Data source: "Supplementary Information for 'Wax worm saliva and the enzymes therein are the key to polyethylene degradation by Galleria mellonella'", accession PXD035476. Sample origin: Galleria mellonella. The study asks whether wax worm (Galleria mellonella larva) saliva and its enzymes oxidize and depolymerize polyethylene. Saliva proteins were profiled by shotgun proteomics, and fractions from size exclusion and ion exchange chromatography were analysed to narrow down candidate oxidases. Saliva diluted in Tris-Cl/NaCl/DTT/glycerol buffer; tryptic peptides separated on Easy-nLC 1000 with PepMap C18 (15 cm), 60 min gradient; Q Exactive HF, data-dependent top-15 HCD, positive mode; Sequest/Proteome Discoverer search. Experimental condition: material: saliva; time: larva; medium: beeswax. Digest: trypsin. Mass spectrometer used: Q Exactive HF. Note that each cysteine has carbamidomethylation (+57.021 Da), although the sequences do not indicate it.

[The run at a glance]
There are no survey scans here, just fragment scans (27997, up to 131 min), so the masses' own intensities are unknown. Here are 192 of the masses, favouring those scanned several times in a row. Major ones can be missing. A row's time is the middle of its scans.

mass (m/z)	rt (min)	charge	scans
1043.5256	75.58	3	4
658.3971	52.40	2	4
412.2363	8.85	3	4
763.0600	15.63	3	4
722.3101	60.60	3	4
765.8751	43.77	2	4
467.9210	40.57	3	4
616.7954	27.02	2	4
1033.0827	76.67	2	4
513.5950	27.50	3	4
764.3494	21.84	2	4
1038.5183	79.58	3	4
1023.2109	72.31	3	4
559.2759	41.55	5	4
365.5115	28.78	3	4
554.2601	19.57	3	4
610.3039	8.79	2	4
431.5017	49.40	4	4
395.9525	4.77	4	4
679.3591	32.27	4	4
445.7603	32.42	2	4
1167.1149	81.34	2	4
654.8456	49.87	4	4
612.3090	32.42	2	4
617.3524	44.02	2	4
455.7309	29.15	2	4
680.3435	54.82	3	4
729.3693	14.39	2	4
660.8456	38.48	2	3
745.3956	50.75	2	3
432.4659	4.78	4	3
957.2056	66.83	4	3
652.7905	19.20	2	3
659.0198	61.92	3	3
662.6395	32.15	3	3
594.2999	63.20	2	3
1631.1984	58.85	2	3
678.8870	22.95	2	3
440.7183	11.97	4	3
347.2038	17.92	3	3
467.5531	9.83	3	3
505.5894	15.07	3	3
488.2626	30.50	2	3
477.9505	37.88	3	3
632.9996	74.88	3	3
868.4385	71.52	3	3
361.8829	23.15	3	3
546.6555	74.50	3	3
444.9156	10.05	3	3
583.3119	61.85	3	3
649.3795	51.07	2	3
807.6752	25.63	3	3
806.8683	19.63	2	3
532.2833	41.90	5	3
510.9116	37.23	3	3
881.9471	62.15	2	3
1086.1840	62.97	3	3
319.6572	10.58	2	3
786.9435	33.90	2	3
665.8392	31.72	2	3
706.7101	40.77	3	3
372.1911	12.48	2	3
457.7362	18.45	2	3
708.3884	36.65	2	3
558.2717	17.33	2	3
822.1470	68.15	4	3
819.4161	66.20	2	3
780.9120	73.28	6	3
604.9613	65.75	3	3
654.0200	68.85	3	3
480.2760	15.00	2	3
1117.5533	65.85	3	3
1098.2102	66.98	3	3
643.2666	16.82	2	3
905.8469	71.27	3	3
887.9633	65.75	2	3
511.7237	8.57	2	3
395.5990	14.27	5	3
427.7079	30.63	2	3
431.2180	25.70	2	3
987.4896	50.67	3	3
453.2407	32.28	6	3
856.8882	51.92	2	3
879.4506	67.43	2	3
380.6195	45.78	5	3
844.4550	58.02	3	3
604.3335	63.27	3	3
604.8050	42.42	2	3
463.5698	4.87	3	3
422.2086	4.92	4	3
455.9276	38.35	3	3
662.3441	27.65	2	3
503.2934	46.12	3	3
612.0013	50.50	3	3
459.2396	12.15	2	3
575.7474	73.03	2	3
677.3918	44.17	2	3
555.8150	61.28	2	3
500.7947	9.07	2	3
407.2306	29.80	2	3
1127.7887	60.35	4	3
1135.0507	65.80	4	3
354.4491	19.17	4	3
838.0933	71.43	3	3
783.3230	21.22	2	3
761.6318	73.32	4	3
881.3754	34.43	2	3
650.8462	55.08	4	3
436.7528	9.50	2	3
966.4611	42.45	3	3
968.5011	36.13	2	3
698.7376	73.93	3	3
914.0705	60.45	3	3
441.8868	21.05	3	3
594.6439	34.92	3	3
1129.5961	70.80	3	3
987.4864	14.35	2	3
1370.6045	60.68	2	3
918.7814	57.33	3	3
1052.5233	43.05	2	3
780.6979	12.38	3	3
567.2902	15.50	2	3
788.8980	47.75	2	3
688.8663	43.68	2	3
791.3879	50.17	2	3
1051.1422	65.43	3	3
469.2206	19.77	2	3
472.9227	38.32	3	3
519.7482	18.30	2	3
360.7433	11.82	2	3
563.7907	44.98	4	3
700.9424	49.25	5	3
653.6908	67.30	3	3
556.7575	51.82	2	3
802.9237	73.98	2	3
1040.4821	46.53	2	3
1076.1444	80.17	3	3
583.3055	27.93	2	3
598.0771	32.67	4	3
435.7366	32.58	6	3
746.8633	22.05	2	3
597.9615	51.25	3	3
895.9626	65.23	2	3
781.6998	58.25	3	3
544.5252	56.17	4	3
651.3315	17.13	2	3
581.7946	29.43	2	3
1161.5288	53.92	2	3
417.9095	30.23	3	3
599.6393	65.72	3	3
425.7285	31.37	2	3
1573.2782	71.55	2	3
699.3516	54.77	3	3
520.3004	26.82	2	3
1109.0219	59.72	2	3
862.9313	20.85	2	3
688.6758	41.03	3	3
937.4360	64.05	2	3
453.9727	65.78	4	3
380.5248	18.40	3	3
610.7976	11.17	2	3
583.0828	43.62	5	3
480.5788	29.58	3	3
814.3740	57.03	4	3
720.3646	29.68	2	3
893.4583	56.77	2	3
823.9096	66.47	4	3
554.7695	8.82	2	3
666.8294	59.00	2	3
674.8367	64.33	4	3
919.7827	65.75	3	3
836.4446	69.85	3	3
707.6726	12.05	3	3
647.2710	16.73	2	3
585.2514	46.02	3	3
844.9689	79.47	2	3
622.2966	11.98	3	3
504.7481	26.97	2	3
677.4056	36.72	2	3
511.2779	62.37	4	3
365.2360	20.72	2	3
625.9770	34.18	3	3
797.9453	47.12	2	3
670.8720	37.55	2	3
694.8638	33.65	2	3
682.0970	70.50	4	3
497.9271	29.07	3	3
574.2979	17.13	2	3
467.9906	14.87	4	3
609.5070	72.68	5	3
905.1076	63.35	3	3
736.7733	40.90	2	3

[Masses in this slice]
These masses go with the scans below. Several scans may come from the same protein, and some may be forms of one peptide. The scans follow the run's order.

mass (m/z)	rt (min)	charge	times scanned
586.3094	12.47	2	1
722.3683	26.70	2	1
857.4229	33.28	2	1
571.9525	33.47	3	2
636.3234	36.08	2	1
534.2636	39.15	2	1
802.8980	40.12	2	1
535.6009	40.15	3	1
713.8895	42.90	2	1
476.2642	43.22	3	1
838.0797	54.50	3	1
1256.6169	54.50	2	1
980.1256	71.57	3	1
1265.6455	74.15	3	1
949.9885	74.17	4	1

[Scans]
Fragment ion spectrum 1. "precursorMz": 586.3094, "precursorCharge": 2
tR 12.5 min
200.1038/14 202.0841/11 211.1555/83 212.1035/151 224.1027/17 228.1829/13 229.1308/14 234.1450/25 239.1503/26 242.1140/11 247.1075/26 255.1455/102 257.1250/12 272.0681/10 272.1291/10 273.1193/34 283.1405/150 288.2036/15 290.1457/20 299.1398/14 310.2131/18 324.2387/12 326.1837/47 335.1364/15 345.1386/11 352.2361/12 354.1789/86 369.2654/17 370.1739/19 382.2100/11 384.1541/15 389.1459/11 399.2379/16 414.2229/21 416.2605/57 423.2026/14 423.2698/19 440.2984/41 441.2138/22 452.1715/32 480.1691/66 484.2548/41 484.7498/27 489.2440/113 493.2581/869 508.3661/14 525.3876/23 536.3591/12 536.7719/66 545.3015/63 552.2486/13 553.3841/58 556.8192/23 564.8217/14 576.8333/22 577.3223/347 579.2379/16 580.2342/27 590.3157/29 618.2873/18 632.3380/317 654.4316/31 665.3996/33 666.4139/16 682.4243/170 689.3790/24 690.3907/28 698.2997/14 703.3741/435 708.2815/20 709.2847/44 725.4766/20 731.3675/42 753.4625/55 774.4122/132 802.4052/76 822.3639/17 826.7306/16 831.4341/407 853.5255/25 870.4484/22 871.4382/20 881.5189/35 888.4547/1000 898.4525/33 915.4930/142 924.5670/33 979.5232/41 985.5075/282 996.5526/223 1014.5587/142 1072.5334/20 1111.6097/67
Fragment matches:
  288.2036 y2 +LR
  416.2605 y3 +Q
  545.3015 y4 +E
  632.3380 y5 +S
  703.3741 y6 +A
  774.4122 y7 +A
  831.4341 y8 +G
  888.4547 y9 +G
  985.5075 y10 +P
  493.2581 y10(2+)
  1072.5334 y11 +S
  536.7719 y11(2+)
  399.2379 y3-17
  870.4484 y9-18
  484.2548 y10-18(2+)
  200.1038 internal-GAA
  212.1035 internal-PGG
  224.1027 internal-SPG-18
  242.1140 internal-SPG
  257.1250 internal-GGAA
  283.1405 internal-PGGA
  345.1386 internal-SEQ
  354.1789 internal-PGGAA
Interpretation: VSPGGAASEQLR 0.99
Source protein: trypsin (LOC113518465, A0A6J1WTL2)

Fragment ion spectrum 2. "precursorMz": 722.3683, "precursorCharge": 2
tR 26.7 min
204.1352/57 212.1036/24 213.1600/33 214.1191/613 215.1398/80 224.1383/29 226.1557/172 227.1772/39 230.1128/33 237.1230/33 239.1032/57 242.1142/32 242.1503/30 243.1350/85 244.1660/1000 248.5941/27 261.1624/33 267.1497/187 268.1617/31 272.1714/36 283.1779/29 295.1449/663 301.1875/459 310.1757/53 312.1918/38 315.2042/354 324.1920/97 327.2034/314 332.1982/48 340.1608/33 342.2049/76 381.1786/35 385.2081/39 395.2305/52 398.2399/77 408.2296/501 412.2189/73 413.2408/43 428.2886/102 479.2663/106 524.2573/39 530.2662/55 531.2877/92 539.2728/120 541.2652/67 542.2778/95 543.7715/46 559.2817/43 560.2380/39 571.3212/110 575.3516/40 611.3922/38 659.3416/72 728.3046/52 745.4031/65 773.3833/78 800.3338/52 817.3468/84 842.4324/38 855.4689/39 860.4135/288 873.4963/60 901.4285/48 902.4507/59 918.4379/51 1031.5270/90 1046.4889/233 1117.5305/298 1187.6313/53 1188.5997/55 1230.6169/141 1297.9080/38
Fragment matches:
  204.1352 y2 +GK
  301.1875 y3 +P
  659.3416 y6 +TQE
  773.3833 y7 +N
  860.4135 y8 +S
  1046.4889 y9 +W
  1117.5305 y10 +A
  1230.6169 y11 +I
  214.1191 b2 +NV
  327.2034 b3 +I
  398.2399 b4 +A
  283.1779 y3-18
  412.2189 y4-18
  541.2652 y5-17
  310.1757 b3-17
Interpretation: NVIAWSNTQEPGK 0.99
Source protein: Nidogen (LOC113522349, A0A6J1X310)

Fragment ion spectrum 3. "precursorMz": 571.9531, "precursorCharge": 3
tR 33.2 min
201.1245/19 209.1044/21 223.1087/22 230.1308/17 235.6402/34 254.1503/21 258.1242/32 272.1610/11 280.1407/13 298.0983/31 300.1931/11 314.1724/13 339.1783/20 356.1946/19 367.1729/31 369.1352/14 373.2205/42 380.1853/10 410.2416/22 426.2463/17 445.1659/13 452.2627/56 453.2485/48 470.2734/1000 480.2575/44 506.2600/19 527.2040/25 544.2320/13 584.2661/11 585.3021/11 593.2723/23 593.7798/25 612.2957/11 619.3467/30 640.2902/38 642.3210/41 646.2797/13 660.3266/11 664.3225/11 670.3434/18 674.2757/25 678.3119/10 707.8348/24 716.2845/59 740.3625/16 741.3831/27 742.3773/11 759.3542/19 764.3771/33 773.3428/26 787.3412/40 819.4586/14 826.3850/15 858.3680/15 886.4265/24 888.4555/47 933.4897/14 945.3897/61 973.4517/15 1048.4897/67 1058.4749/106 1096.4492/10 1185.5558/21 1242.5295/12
Fragment matches:
  373.2205 y3 +PTR
  470.2734 y4 +P
  235.6402 y4(2+)
  585.3021 y5 +D
  642.3210 y6 +G
  741.3831 y7 +V
  888.4555 y8 +F
  1048.4897 y9 +C
  1185.5558 y10 +H
  593.2723 y10(2+)
  664.3225 y12(2+) +AA
  707.8348 y13(2+) +S
  764.3771 y14(2+) +L
  300.1931 b3 +SVL
  826.3850 b8
  973.4517 b9 +F
  356.1946 y3-17
  452.2627 y4-18
  453.2485 y4-17
  584.2661 y10-18(2+)
  201.1245 internal-LS
  209.1044 internal-AH
  254.1503 internal-LSA-18
  272.1610 internal-LSA
  280.1407 internal-AAH
  298.0983 internal-HC
  367.1729 internal-SAAH
  369.1352 internal-AHC
  445.1659 internal-HCF
  544.2320 internal-HCFV
Interpretation: SVLSAAHCFVGDPPTR 0.99
Source protein: trypsin (LOC113518465, A0A6J1WTL2)

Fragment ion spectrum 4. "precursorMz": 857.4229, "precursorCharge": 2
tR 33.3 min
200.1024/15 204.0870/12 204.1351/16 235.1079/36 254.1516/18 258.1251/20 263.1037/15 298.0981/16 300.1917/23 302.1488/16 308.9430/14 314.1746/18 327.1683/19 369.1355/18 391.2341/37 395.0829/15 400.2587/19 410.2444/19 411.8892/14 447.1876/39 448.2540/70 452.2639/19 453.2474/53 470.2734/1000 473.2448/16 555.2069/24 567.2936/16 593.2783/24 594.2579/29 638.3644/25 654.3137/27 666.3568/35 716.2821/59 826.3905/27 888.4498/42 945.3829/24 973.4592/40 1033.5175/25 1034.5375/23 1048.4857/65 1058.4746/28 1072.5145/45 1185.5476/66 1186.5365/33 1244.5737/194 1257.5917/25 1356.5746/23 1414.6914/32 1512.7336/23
Same neutral mass as scan 3, in a different charge state and at about the same time. Shared peaks include that scan's b3, b8, b9, y4, y8, y9, y10 and y10(2+).
Fragment matches:
  470.2734 y4
  888.4498 y8
  1048.4857 y9 +C
  1185.5476 y10 +H
  593.2783 y10(2+)
  300.1917 b3 +SVL
  666.3568 b7
  826.3905 b8 +C
  973.4592 b9 +F
  1072.5145 b10 +V
  1244.5737 b12 +GD
  452.2639 y4-18
  453.2474 y4-17
  567.2936 y5-18
  638.3644 a7
  298.0981 internal-HC
  369.1355 internal-AHC
Interpretation: SVLSAAHCFVGDPPTR 0.90
Source protein: trypsin (LOC113518465, A0A6J1WTL2)

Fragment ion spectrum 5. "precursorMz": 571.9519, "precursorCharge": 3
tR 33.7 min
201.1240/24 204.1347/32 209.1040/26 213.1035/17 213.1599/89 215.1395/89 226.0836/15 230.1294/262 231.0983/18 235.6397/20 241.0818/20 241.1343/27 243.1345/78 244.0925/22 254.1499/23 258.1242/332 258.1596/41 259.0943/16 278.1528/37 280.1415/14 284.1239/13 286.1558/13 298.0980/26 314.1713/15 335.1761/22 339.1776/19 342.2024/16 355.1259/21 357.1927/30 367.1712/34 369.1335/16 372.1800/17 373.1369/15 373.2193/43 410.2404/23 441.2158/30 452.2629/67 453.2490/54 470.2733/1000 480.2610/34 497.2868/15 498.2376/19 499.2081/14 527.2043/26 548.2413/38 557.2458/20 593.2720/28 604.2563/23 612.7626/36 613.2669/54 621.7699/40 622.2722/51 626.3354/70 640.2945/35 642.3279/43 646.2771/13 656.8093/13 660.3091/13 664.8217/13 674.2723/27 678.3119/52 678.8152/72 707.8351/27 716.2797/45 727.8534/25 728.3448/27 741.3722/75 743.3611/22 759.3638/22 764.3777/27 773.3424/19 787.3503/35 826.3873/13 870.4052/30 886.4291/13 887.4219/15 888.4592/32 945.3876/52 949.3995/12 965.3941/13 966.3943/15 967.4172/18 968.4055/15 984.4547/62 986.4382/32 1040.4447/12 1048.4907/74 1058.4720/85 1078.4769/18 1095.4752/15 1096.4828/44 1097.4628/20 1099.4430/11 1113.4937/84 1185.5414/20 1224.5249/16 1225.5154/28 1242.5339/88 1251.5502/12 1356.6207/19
The same neutral mass as scan 4, at another charge and at about the same time. Recurring here: that scan's b8, y4, y8, y9, y10 and y10(2+).
Fragment matches:
  373.2193 y3 +PTR
  470.2733 y4 +P
  235.6397 y4(2+)
  642.3279 y6 +GD
  888.4592 y8 +FV
  1048.4907 y9 +C
  1185.5414 y10 +H
  593.2720 y10(2+)
  707.8351 y13(2+) +SAA
  764.3777 y14(2+) +L
  826.3873 b8
  258.1596 y2-18
  452.2629 y4-18
  453.2490 y4-17
  280.1415 internal-AAH
  367.1712 internal-SAAH
  369.1335 internal-AHC
Interpretation: SVLSAAHCFVGDPPTR 0.99
Source protein: trypsin (LOC113518465, A0A6J1WTL2)

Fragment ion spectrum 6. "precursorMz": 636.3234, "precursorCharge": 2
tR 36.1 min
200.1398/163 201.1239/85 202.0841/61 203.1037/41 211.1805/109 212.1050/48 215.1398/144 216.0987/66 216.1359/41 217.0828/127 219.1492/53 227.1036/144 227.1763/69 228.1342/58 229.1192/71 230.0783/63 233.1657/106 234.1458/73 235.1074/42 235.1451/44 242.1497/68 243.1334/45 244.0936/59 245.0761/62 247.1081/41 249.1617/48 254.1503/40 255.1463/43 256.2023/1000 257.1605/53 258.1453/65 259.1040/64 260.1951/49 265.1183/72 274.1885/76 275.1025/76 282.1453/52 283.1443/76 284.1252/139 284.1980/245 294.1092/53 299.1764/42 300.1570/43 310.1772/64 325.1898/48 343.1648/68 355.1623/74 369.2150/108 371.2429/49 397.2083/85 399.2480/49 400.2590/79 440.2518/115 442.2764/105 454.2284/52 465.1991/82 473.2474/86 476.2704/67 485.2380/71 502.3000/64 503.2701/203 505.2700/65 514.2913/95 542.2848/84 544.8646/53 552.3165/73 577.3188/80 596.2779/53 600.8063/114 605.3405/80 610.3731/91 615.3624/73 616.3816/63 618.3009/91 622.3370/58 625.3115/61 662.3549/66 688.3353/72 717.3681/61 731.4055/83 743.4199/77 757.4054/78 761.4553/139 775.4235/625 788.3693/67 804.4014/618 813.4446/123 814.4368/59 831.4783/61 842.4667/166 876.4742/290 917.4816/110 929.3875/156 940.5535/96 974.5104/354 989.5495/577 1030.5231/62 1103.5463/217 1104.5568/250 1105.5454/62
Fragment matches:
  503.2701 y4
  618.3009 y5 +D
  717.3681 y6 +V
  804.4014 y7 +S
  917.4816 y8 +I
  974.5104 y9 +G
  1103.5463 y10 +E
  600.8063 y11(2+) +P
  355.1623 b4
  1104.5568 y10 M+1
Interpretation: APEGISVDWAAR 0.99
Source protein: Nidogen (LOC113522349, A0A6J1X310)

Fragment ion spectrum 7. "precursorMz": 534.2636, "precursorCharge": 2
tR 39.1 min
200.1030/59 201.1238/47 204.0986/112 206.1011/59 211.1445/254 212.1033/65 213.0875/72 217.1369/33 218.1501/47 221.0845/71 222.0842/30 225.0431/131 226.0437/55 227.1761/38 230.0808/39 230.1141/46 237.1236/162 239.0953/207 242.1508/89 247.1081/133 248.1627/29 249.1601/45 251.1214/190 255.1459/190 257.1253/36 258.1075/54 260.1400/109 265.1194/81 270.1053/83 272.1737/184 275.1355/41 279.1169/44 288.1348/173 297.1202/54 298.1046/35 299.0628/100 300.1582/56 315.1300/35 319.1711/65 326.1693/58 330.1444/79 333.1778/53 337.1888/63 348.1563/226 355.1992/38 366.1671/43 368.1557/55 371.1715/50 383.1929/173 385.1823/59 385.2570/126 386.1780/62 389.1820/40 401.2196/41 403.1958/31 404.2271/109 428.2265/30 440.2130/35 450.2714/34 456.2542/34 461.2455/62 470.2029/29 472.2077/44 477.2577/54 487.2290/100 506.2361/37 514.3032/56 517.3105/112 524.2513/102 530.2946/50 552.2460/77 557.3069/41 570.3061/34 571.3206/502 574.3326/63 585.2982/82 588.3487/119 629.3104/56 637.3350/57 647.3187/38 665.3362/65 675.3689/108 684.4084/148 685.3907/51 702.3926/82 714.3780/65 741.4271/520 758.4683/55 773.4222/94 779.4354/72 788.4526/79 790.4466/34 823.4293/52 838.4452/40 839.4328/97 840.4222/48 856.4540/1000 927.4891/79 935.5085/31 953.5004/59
Fragment matches:
  204.0986 y2 +NA
  275.1355 y3 +A
  403.1958 y4 +Q
  265.1194 b2 +YT
  366.1671 b3 +T
  552.2460 b4 +W
  665.3362 b5 +I
  257.1253 y3-18
  258.1075 y3-17
  385.1823 y4-18
  247.1081 b2-18
  348.1563 b3-18
  647.3187 b5-18
  237.1236 a2
  524.2513 a4
  637.3350 a5
Interpretation: YTTWIQANA 0.90
Source protein: trypsin (LOC113518465, A0A6J1WTL2)

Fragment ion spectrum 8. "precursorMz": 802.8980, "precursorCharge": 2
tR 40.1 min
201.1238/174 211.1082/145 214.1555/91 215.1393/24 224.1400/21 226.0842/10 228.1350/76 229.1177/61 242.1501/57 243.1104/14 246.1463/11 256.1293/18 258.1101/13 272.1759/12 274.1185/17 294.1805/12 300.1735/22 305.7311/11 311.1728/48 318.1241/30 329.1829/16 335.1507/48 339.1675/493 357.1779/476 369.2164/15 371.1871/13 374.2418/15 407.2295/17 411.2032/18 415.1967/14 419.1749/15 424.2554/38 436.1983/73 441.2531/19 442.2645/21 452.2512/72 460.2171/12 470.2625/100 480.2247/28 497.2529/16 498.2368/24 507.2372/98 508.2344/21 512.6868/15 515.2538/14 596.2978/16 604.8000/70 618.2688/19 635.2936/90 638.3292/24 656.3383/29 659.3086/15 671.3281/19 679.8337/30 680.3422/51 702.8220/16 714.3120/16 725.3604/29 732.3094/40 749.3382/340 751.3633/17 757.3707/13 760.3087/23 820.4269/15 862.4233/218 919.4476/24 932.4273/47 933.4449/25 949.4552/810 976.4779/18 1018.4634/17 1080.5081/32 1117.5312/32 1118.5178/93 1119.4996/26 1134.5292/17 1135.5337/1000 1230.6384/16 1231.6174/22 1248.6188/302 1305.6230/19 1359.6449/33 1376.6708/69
Fragment matches:
  335.1507 y2 +CR
  436.1983 y3 +T
  507.2372 y4 +A
  635.2936 y5 +Q
  749.3382 y6 +N
  862.4233 y7 +I
  949.4552 y8 +S
  1135.5337 y9 +W
  1248.6188 y10 +I
  1376.6708 y11 +Q
  229.1177 b2 +EV
  357.1779 b3 +Q
  470.2625 b4 +I
  656.3383 b5 +W
  318.1241 y2-17
  419.1749 y3-17
  618.2688 y5-17
  732.3094 y6-17
  932.4273 y8-17
  1117.5312 y9-18
  1118.5178 y9-17
  1359.6449 y11-17
  679.8337 y11-18(2+)
  211.1082 b2-18
  339.1675 b3-18
  452.2512 b4-18
  638.3292 b5-18
  725.3604 b6-18
  201.1238 a2
  329.1829 a3
  442.2645 a4
  214.1555 internal-QI-28
  228.1350 internal-VQ
  242.1501 internal-QI
  243.1104 internal-NQ
  272.1759 internal-IW-28
  274.1185 internal-WS
  300.1735 internal-IW
  415.1967 internal-NQAT
Interpretation: EVQIWSINQATCR 0.99
Source protein: trypsin (LOC113518465, A0A6J1WTL2)

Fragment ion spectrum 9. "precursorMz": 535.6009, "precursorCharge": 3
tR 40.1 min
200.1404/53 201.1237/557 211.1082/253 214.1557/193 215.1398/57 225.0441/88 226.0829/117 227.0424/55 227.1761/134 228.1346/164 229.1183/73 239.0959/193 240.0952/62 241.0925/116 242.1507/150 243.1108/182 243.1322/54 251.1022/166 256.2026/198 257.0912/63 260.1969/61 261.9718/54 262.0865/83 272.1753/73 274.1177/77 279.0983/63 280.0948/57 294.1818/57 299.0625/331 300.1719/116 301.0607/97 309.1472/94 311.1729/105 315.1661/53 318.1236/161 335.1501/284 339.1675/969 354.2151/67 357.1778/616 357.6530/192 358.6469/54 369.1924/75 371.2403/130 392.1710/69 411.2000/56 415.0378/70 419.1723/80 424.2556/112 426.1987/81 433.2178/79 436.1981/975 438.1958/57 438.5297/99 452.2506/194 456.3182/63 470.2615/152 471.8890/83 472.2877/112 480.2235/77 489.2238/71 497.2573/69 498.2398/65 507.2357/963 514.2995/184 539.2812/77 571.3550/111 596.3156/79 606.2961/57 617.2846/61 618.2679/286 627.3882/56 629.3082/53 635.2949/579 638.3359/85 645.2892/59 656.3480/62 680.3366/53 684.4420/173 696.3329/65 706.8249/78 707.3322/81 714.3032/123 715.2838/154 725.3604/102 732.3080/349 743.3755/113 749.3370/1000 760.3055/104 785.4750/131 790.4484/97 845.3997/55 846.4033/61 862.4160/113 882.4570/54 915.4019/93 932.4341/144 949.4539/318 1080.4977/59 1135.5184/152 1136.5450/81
The same neutral mass as scan 8, at another charge and at about the same time. The peaks in common include scan 8's b5, y2, y3, y4, y5, y6, y7 and y8.
Fragment matches:
  335.1501 y2 +CR
  436.1981 y3 +T
  507.2357 y4 +A
  635.2949 y5 +Q
  749.3370 y6 +N
  862.4160 y7 +I
  949.4539 y8 +S
  229.1183 b2 +EV
  357.1778 b3 +Q
  470.2615 b4 +I
  656.3480 b5 +W
  743.3755 b6 +S
  318.1236 y2-17
  419.1723 y3-17
  489.2238 y4-18
  617.2846 y5-18
  618.2679 y5-17
  309.1472 y5-18(2+)
  732.3080 y6-17
  845.3997 y7-17
  932.4341 y8-17
  211.1082 b2-18
  339.1675 b3-18
  452.2506 b4-18
  638.3359 b5-18
  725.3604 b6-18
  201.1237 a2
  200.1404 internal-VQ-28
  214.1557 internal-QI-28
  228.1346 internal-VQ
  242.1507 internal-QI
  243.1108 internal-NQ
  262.0865 internal-TC
  272.1753 internal-IW-28
  274.1177 internal-WS
  300.1719 internal-IW
  315.1661 internal-SIN
Interpretation: EVQIWSINQATCR 0.99
Source protein: trypsin (LOC113518465, A0A6J1WTL2)

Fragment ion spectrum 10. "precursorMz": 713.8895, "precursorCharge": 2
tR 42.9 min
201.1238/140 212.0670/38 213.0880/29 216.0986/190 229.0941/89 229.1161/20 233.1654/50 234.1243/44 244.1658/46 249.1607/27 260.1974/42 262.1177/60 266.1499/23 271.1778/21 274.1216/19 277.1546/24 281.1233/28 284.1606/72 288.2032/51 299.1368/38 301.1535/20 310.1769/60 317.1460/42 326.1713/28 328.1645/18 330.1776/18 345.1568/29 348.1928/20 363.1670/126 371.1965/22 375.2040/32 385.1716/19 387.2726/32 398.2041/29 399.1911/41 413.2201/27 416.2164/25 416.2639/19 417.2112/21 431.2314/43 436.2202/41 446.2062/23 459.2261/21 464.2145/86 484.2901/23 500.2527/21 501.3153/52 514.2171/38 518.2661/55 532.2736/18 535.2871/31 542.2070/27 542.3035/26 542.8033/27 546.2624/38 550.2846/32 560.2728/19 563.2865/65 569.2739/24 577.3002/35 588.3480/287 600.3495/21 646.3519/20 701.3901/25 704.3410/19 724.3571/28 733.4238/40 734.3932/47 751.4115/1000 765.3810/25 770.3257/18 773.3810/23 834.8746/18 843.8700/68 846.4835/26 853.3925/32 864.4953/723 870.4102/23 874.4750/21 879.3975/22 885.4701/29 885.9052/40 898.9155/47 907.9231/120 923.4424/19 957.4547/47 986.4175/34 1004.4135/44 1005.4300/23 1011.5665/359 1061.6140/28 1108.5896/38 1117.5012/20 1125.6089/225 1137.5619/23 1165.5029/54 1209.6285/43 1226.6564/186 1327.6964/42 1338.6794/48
Fragment matches:
  288.2032 y2 +IR
  387.2726 y3 +V
  501.3153 y4 +N
  588.3480 y5 +S
  751.4115 y6 +Y
  864.4953 y7 +I
  1011.5665 y8 +F
  1125.6089 y9 +N
  1226.6564 y10 +T
  1327.6964 y11 +T
  201.1238 b2 +VT
  416.2164 b4 +TN
  563.2865 b5 +F
  271.1778 y2-17
  484.2901 y4-17
  846.4835 y7-18
  1108.5896 y9-17
  1209.6285 y10-17
  284.1606 b3-18
  398.2041 b4-18
  399.1911 b4-17
  546.2624 b5-17
  535.2871 a5
  216.0986 internal-TN
  234.1243 internal-NF-28
  249.1607 internal-IY-28
  262.1177 internal-NF
  277.1546 internal-IY
  299.1368 internal-TTN-18
  301.1535 internal-SNV
  317.1460 internal-TTN
  345.1568 internal-TNF-18
  363.1670 internal-TNF
  375.2040 internal-NFI
  464.2145 internal-TTNF
Interpretation: VTTNFIYSNVIR 0.99
Source protein: trypsin (LOC113518465, A0A6J1WTL2)

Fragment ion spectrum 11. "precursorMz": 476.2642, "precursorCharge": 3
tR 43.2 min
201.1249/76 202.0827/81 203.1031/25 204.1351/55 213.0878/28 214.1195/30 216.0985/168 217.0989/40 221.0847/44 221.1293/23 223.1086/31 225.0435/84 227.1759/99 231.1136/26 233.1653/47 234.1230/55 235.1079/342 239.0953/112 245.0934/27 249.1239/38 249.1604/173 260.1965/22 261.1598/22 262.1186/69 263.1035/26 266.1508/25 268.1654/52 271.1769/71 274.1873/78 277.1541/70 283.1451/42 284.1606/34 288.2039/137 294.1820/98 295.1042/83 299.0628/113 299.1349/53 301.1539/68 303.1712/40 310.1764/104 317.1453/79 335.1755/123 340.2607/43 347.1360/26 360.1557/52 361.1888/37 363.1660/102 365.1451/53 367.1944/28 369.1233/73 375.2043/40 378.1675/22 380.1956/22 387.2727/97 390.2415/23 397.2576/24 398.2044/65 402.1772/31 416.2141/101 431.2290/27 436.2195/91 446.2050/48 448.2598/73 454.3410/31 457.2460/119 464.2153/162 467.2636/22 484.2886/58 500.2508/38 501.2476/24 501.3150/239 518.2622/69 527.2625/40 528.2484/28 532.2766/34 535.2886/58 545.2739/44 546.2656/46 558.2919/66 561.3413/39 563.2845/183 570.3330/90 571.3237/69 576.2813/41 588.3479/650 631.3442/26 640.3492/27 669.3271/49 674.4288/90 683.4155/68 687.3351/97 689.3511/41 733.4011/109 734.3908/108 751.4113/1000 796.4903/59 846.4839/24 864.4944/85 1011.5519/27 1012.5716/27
The same neutral mass as scan 10, in a different charge state and at about the same time. Shared peaks include scan 10's b4, b5, y2, y3, y4, y5, y6 and y7.
Fragment matches:
  288.2039 y2 +IR
  387.2727 y3 +V
  501.3150 y4 +N
  588.3479 y5 +S
  751.4113 y6 +Y
  864.4944 y7 +I
  201.1249 b2 +VT
  416.2141 b4 +TN
  563.2845 b5 +F
  271.1769 y2-17
  484.2886 y4-17
  570.3330 y5-18
  571.3237 y5-17
  733.4011 y6-18
  734.3908 y6-17
  846.4839 y7-18
  284.1606 b3-18
  398.2044 b4-18
  545.2739 b5-18
  535.2886 a5
  202.0827 internal-SN
  203.1031 internal-TT
  214.1195 internal-NV
  216.0985 internal-TN
  233.1653 internal-FI-28
  234.1230 internal-NF-28
  249.1604 internal-IY-28
  261.1598 internal-FI
  262.1186 internal-NF
  277.1541 internal-IY
  299.1349 internal-TTN-18
  301.1539 internal-SNV
  317.1453 internal-TTN
  347.1360 internal-YSN-18
  363.1660 internal-TNF
  365.1451 internal-YSN
  375.2043 internal-NFI
  464.2153 internal-TTNF
Interpretation: VTTNFIYSNVIR 0.99
Source protein: trypsin (LOC113518465, A0A6J1WTL2)

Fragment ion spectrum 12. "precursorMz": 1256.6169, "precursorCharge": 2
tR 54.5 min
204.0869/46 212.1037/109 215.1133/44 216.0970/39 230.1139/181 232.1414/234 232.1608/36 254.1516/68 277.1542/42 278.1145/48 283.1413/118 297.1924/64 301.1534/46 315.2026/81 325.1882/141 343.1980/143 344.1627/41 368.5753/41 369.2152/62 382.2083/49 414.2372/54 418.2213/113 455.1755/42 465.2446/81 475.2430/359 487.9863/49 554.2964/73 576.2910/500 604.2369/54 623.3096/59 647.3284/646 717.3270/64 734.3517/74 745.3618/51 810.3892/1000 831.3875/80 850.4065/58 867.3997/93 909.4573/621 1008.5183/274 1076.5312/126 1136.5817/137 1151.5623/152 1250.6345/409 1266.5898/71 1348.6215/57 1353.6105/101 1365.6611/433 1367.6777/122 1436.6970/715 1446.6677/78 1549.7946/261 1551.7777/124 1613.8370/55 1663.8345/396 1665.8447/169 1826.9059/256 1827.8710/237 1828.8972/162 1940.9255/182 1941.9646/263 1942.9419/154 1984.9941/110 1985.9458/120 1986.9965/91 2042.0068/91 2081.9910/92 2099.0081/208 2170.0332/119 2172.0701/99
Fragment matches:
  232.1414 y2 +GR
  418.2213 y3 +W
  475.2430 y4 +G
  576.2910 y5 +T
  647.3284 y6 +A
  810.3892 y7 +Y
  909.4573 y8 +V
  1008.5183 y9 +V
  1136.5817 y10 +Q
  1250.6345 y11 +N
  1365.6611 y12 +D
  1436.6970 y13 +A
  1549.7946 y14 +L
  1663.8345 y15 +N
  1826.9059 y16 +Y
  1940.9255 y17 +N
  2042.0068 y18 +T
  2099.0081 y19 +G
  2170.0332 y20 +A
  230.1139 b3 +AAS
  343.1980 b4 +I
  414.2372 b5 +A
  1076.5312 b11
  215.1133 y2-17
  1348.6215 y12-17
  2081.9910 y19-17
  212.1037 b3-18
  325.1882 b4-18
  554.2964 b7-18
  831.3875 b9-18
  315.2026 a4
  216.0970 internal-TN
  278.1145 internal-NY
Interpretation: AASIAGTNYNLADNQVVYATGWGR 0.99
Source protein: trypsin (LOC113518465, A0A6J1WTL2)

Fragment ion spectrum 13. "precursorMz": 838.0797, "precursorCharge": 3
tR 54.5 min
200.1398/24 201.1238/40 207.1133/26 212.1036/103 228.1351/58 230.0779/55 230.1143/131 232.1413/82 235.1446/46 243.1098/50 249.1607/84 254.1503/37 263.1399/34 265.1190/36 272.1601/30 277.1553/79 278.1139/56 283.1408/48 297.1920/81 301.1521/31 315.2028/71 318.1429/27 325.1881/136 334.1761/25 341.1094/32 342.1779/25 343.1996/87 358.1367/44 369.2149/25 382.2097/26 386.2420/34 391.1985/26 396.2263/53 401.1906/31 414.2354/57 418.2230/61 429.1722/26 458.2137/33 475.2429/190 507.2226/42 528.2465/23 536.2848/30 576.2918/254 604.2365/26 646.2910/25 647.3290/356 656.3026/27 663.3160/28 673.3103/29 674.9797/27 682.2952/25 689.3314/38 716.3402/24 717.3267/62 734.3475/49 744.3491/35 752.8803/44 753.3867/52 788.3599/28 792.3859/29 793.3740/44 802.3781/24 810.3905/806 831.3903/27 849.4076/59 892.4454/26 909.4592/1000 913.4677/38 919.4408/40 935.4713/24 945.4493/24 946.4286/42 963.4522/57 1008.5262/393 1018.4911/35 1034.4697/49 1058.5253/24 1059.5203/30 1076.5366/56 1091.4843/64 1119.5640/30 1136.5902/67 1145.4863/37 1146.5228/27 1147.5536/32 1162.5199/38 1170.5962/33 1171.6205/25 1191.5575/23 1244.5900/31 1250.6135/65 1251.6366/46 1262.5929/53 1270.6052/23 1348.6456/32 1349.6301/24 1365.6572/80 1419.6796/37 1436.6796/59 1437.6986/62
Same neutral mass as scan 12, in a different charge state and at about the same time. Shared peaks include that scan's y6, y7, y8, y9, y10, y11, y12 and y13.
Fragment matches:
  232.1413 y2 +GR
  418.2230 y3 +W
  475.2429 y4 +G
  576.2918 y5 +T
  647.3290 y6 +A
  810.3905 y7 +Y
  909.4592 y8 +V
  1008.5262 y9 +V
  1136.5902 y10 +Q
  1250.6135 y11 +N
  1365.6572 y12 +D
  1436.6796 y13 +A
  230.1143 b3 +AAS
  343.1996 b4 +I
  414.2354 b5 +A
  849.4076 b9
  963.4522 b10 +N
  1076.5366 b11 +L
  1262.5929 b13 +AD
  401.1906 y3-17
  458.2137 y4-17
  792.3859 y7-18
  793.3740 y7-17
  892.4454 y8-17
  1119.5640 y10-17
  1348.6456 y12-17
  1419.6796 y13-17
  212.1036 b3-18
  325.1881 b4-18
  396.2263 b5-18
  831.3903 b9-18
  945.4493 b10-18
  946.4286 b10-17
  1058.5253 b11-18
  1059.5203 b11-17
  1244.5900 b13-18
  315.2028 a4
  386.2420 a5
  200.1398 internal-NL-28
  201.1238 internal-SI
  228.1351 internal-NL
  230.0779 internal-DN
  235.1446 internal-VY-28
  243.1098 internal-NQ
  254.1503 internal-ASI-18
  263.1399 internal-VY
  272.1601 internal-ASI
  278.1139 internal-NY
  334.1761 internal-VYA
  342.1779 internal-NQV
  358.1367 internal-DNQ
  391.1985 internal-YNL
  429.1722 internal-ADNQ
Interpretation: AASIAGTNYNLADNQVVYATGWGR 0.99
Source protein: trypsin (LOC113518465, A0A6J1WTL2)

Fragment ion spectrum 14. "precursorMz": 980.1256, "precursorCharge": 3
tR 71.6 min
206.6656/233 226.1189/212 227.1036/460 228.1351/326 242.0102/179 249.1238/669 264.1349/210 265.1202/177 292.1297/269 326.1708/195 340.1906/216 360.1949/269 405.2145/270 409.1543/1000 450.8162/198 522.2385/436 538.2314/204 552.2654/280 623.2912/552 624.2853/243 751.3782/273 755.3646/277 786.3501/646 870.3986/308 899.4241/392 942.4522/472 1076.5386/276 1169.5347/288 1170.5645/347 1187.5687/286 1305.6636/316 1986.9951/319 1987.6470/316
Fragment matches: no ion series assigned
Interpretation: not identified

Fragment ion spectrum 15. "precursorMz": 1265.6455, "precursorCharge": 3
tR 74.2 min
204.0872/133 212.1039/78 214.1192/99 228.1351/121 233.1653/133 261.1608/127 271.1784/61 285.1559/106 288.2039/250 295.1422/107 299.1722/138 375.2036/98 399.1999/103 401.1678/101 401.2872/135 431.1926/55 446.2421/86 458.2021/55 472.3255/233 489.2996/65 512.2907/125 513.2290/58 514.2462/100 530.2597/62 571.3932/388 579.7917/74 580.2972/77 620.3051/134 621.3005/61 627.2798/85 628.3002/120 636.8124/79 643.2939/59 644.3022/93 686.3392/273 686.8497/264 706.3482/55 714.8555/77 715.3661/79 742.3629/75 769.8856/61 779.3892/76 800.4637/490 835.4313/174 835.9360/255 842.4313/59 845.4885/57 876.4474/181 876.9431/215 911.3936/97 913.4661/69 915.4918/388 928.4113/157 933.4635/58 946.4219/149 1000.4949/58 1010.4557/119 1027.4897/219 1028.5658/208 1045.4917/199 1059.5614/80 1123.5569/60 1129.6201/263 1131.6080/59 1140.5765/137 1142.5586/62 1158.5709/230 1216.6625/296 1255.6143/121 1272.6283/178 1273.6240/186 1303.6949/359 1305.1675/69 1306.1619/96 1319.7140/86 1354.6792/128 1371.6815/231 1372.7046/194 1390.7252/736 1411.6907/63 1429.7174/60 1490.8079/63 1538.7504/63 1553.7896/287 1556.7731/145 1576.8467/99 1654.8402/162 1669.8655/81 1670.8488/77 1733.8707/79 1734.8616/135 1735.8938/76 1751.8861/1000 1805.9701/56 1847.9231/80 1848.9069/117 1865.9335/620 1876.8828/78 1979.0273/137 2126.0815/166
Fragment matches:
  288.2039 y2 +LR
  401.2872 y3 +I
  472.3255 y4 +A
  571.3932 y5 +V
  800.4637 y7 +ND
  915.4918 y8 +D
  1028.5658 y9 +L
  1129.6201 y10 +T
  1216.6625 y11 +S
  1303.6949 y12 +S
  1390.7252 y13 +S
  1553.7896 y14 +Y
  1654.8402 y15 +T
  1751.8861 y16 +P
  876.4474 y16(2+)
  1865.9335 y17 +N
  933.4635 y17(2+)
  1979.0273 y18 +I
  2126.0815 y19 +F
  530.2597 b6
  644.3022 b7 +N
  946.4219 b11
  1045.4917 b12 +V
  1158.5709 b13 +I
  1272.6283 b14 +N
  1371.6815 b15 +V
  1556.7731 b17 +GQ
  1669.8655 b18 +I
  271.1784 y2-17
  1372.7046 y13-18
  686.8497 y13-18(2+)
  1733.8707 y16-18
  1734.8616 y16-17
  1847.9231 y17-18
  1848.9069 y17-17
  513.2290 b6-17
  627.2798 b7-17
  928.4113 b11-18
  1027.4897 b12-18
  1140.5765 b13-18
  1255.6143 b14-17
  1354.6792 b15-17
  1411.6907 b16-17
  1538.7504 b17-18
  212.1039 internal-NP
  214.1192 internal-NV
  228.1351 internal-IN
  233.1653 internal-IF-28
  261.1608 internal-IF
  285.1559 internal-VGQ
  299.1722 internal-GQI
  375.2036 internal-FIN
  399.1999 internal-NVGQ
  446.2421 internal-GQIF
  876.9431 y16(2+) M+1
  1273.6240 b14 M+1
Interpretation: VGSTNANSGGTVINVGQIFINPTYSSSTLDNDVAILR 0.99
Source protein: trypsin (LOC113518465, A0A6J1WTL2)

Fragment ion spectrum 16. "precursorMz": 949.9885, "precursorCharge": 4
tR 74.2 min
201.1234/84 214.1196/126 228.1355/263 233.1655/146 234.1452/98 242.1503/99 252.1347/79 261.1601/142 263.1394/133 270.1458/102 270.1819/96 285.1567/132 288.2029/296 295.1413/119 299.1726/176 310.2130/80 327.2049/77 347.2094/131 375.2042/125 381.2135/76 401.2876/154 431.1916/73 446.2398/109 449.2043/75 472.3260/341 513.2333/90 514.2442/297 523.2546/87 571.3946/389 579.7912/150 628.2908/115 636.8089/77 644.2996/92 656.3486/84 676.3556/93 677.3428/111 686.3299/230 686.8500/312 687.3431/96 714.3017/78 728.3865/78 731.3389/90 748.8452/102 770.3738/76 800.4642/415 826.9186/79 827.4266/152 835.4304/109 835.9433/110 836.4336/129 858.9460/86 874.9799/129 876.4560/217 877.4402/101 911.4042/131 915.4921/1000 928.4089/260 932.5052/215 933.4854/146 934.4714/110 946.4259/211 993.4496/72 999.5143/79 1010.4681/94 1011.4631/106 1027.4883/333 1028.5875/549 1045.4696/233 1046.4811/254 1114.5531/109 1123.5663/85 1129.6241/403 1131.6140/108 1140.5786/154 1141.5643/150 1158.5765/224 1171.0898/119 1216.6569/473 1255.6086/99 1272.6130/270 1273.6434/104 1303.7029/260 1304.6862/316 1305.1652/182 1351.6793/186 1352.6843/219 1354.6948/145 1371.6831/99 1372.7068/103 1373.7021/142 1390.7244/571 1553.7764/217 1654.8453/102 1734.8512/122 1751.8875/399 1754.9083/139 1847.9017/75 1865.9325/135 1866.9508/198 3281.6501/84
Fragment matches:
  288.2029 y2 +LR
  401.2876 y3 +I
  472.3260 y4 +A
  571.3946 y5 +V
  800.4642 y7 +ND
  915.4921 y8 +D
  1028.5875 y9 +L
  1129.6241 y10 +T
  1216.6569 y11 +S
  1303.7029 y12 +S
  1390.7244 y13 +S
  1553.7764 y14 +Y
  1654.8453 y15 +T
  1751.8875 y16 +P
  876.4560 y16(2+)
  1865.9325 y17 +N
  644.2996 b7
  731.3389 b8 +S
  946.4259 b11 +GGT
  1158.5765 b13 +VI
  1272.6130 b14 +N
  1371.6831 b15 +V
  1372.7068 y13-18
  1373.7021 y13-17
  686.8500 y13-18(2+)
  687.3431 y13-17(2+)
  1734.8512 y16-17
  1847.9017 y17-18
  513.2333 b6-17
  714.3017 b8-17
  928.4089 b11-18
  1027.4883 b12-18
  1140.5786 b13-18
  1141.5643 b13-17
  1255.6086 b14-17
  201.1234 internal-TV
  214.1196 internal-NV
  228.1355 internal-IN
  233.1655 internal-IF-28
  242.1503 internal-QI
  261.1601 internal-IF
  285.1567 internal-VGQ
  299.1726 internal-GQI
  327.2049 internal-VIN
  375.2042 internal-FIN
  446.2398 internal-GQIF
  449.2043 internal-PTYS
  1866.9508 y17 M+1
Interpretation: VGSTNANSGGTVINVGQIFINPTYSSSTLDNDVAILR selected as M+2 0.95
Source protein: trypsin (LOC113518465, A0A6J1WTL2)

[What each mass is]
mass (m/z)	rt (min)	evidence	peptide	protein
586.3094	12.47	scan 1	VSPGGAASEQLR	trypsin (A0A6J1WTL2)
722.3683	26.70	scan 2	NVIAWSNTQEPGK	Nidogen (A0A6J1X310)
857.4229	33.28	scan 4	SVLSAAHCFVGDPPTR	trypsin (A0A6J1WTL2)
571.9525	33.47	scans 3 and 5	SVLSAAHCFVGDPPTR	trypsin (A0A6J1WTL2)
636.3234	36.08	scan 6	APEGISVDWAAR	Nidogen (A0A6J1X310)
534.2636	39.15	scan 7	YTTWIQANA	trypsin (A0A6J1WTL2)
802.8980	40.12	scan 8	EVQIWSINQATCR	trypsin (A0A6J1WTL2)
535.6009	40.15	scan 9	EVQIWSINQATCR	trypsin (A0A6J1WTL2)
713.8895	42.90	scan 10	VTTNFIYSNVIR	trypsin (A0A6J1WTL2)
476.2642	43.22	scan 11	VTTNFIYSNVIR	trypsin (A0A6J1WTL2)
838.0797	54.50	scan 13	AASIAGTNYNLADNQVVYATGWGR	trypsin (A0A6J1WTL2)
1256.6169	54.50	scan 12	AASIAGTNYNLADNQVVYATGWGR	trypsin (A0A6J1WTL2)
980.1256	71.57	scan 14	no label	-
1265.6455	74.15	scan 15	VGSTNANSGGTVINVGQIFINPTYSSSTLDNDVAILR	trypsin (A0A6J1WTL2)
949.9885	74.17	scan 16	VGSTNANSGGTVINVGQIFINPTYSSSTLDNDVAILR selected as M+2	trypsin (A0A6J1WTL2)

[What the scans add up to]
- Scans 1, 3, 4, 5, 7, 8, 9, 10, 11, 12, 13, 15 and 16: 7 peptides of trypsin (LOC113518465, A0A6J1WTL2). These scans cover residues 63-78, 83-180 and 247-255 of its 255 residues.
- Scans 2 and 6: 2 peptides of Nidogen (LOC113522349, A0A6J1X310). These scans cover residues 224-236 and 1102-1113 of its 1329 residues.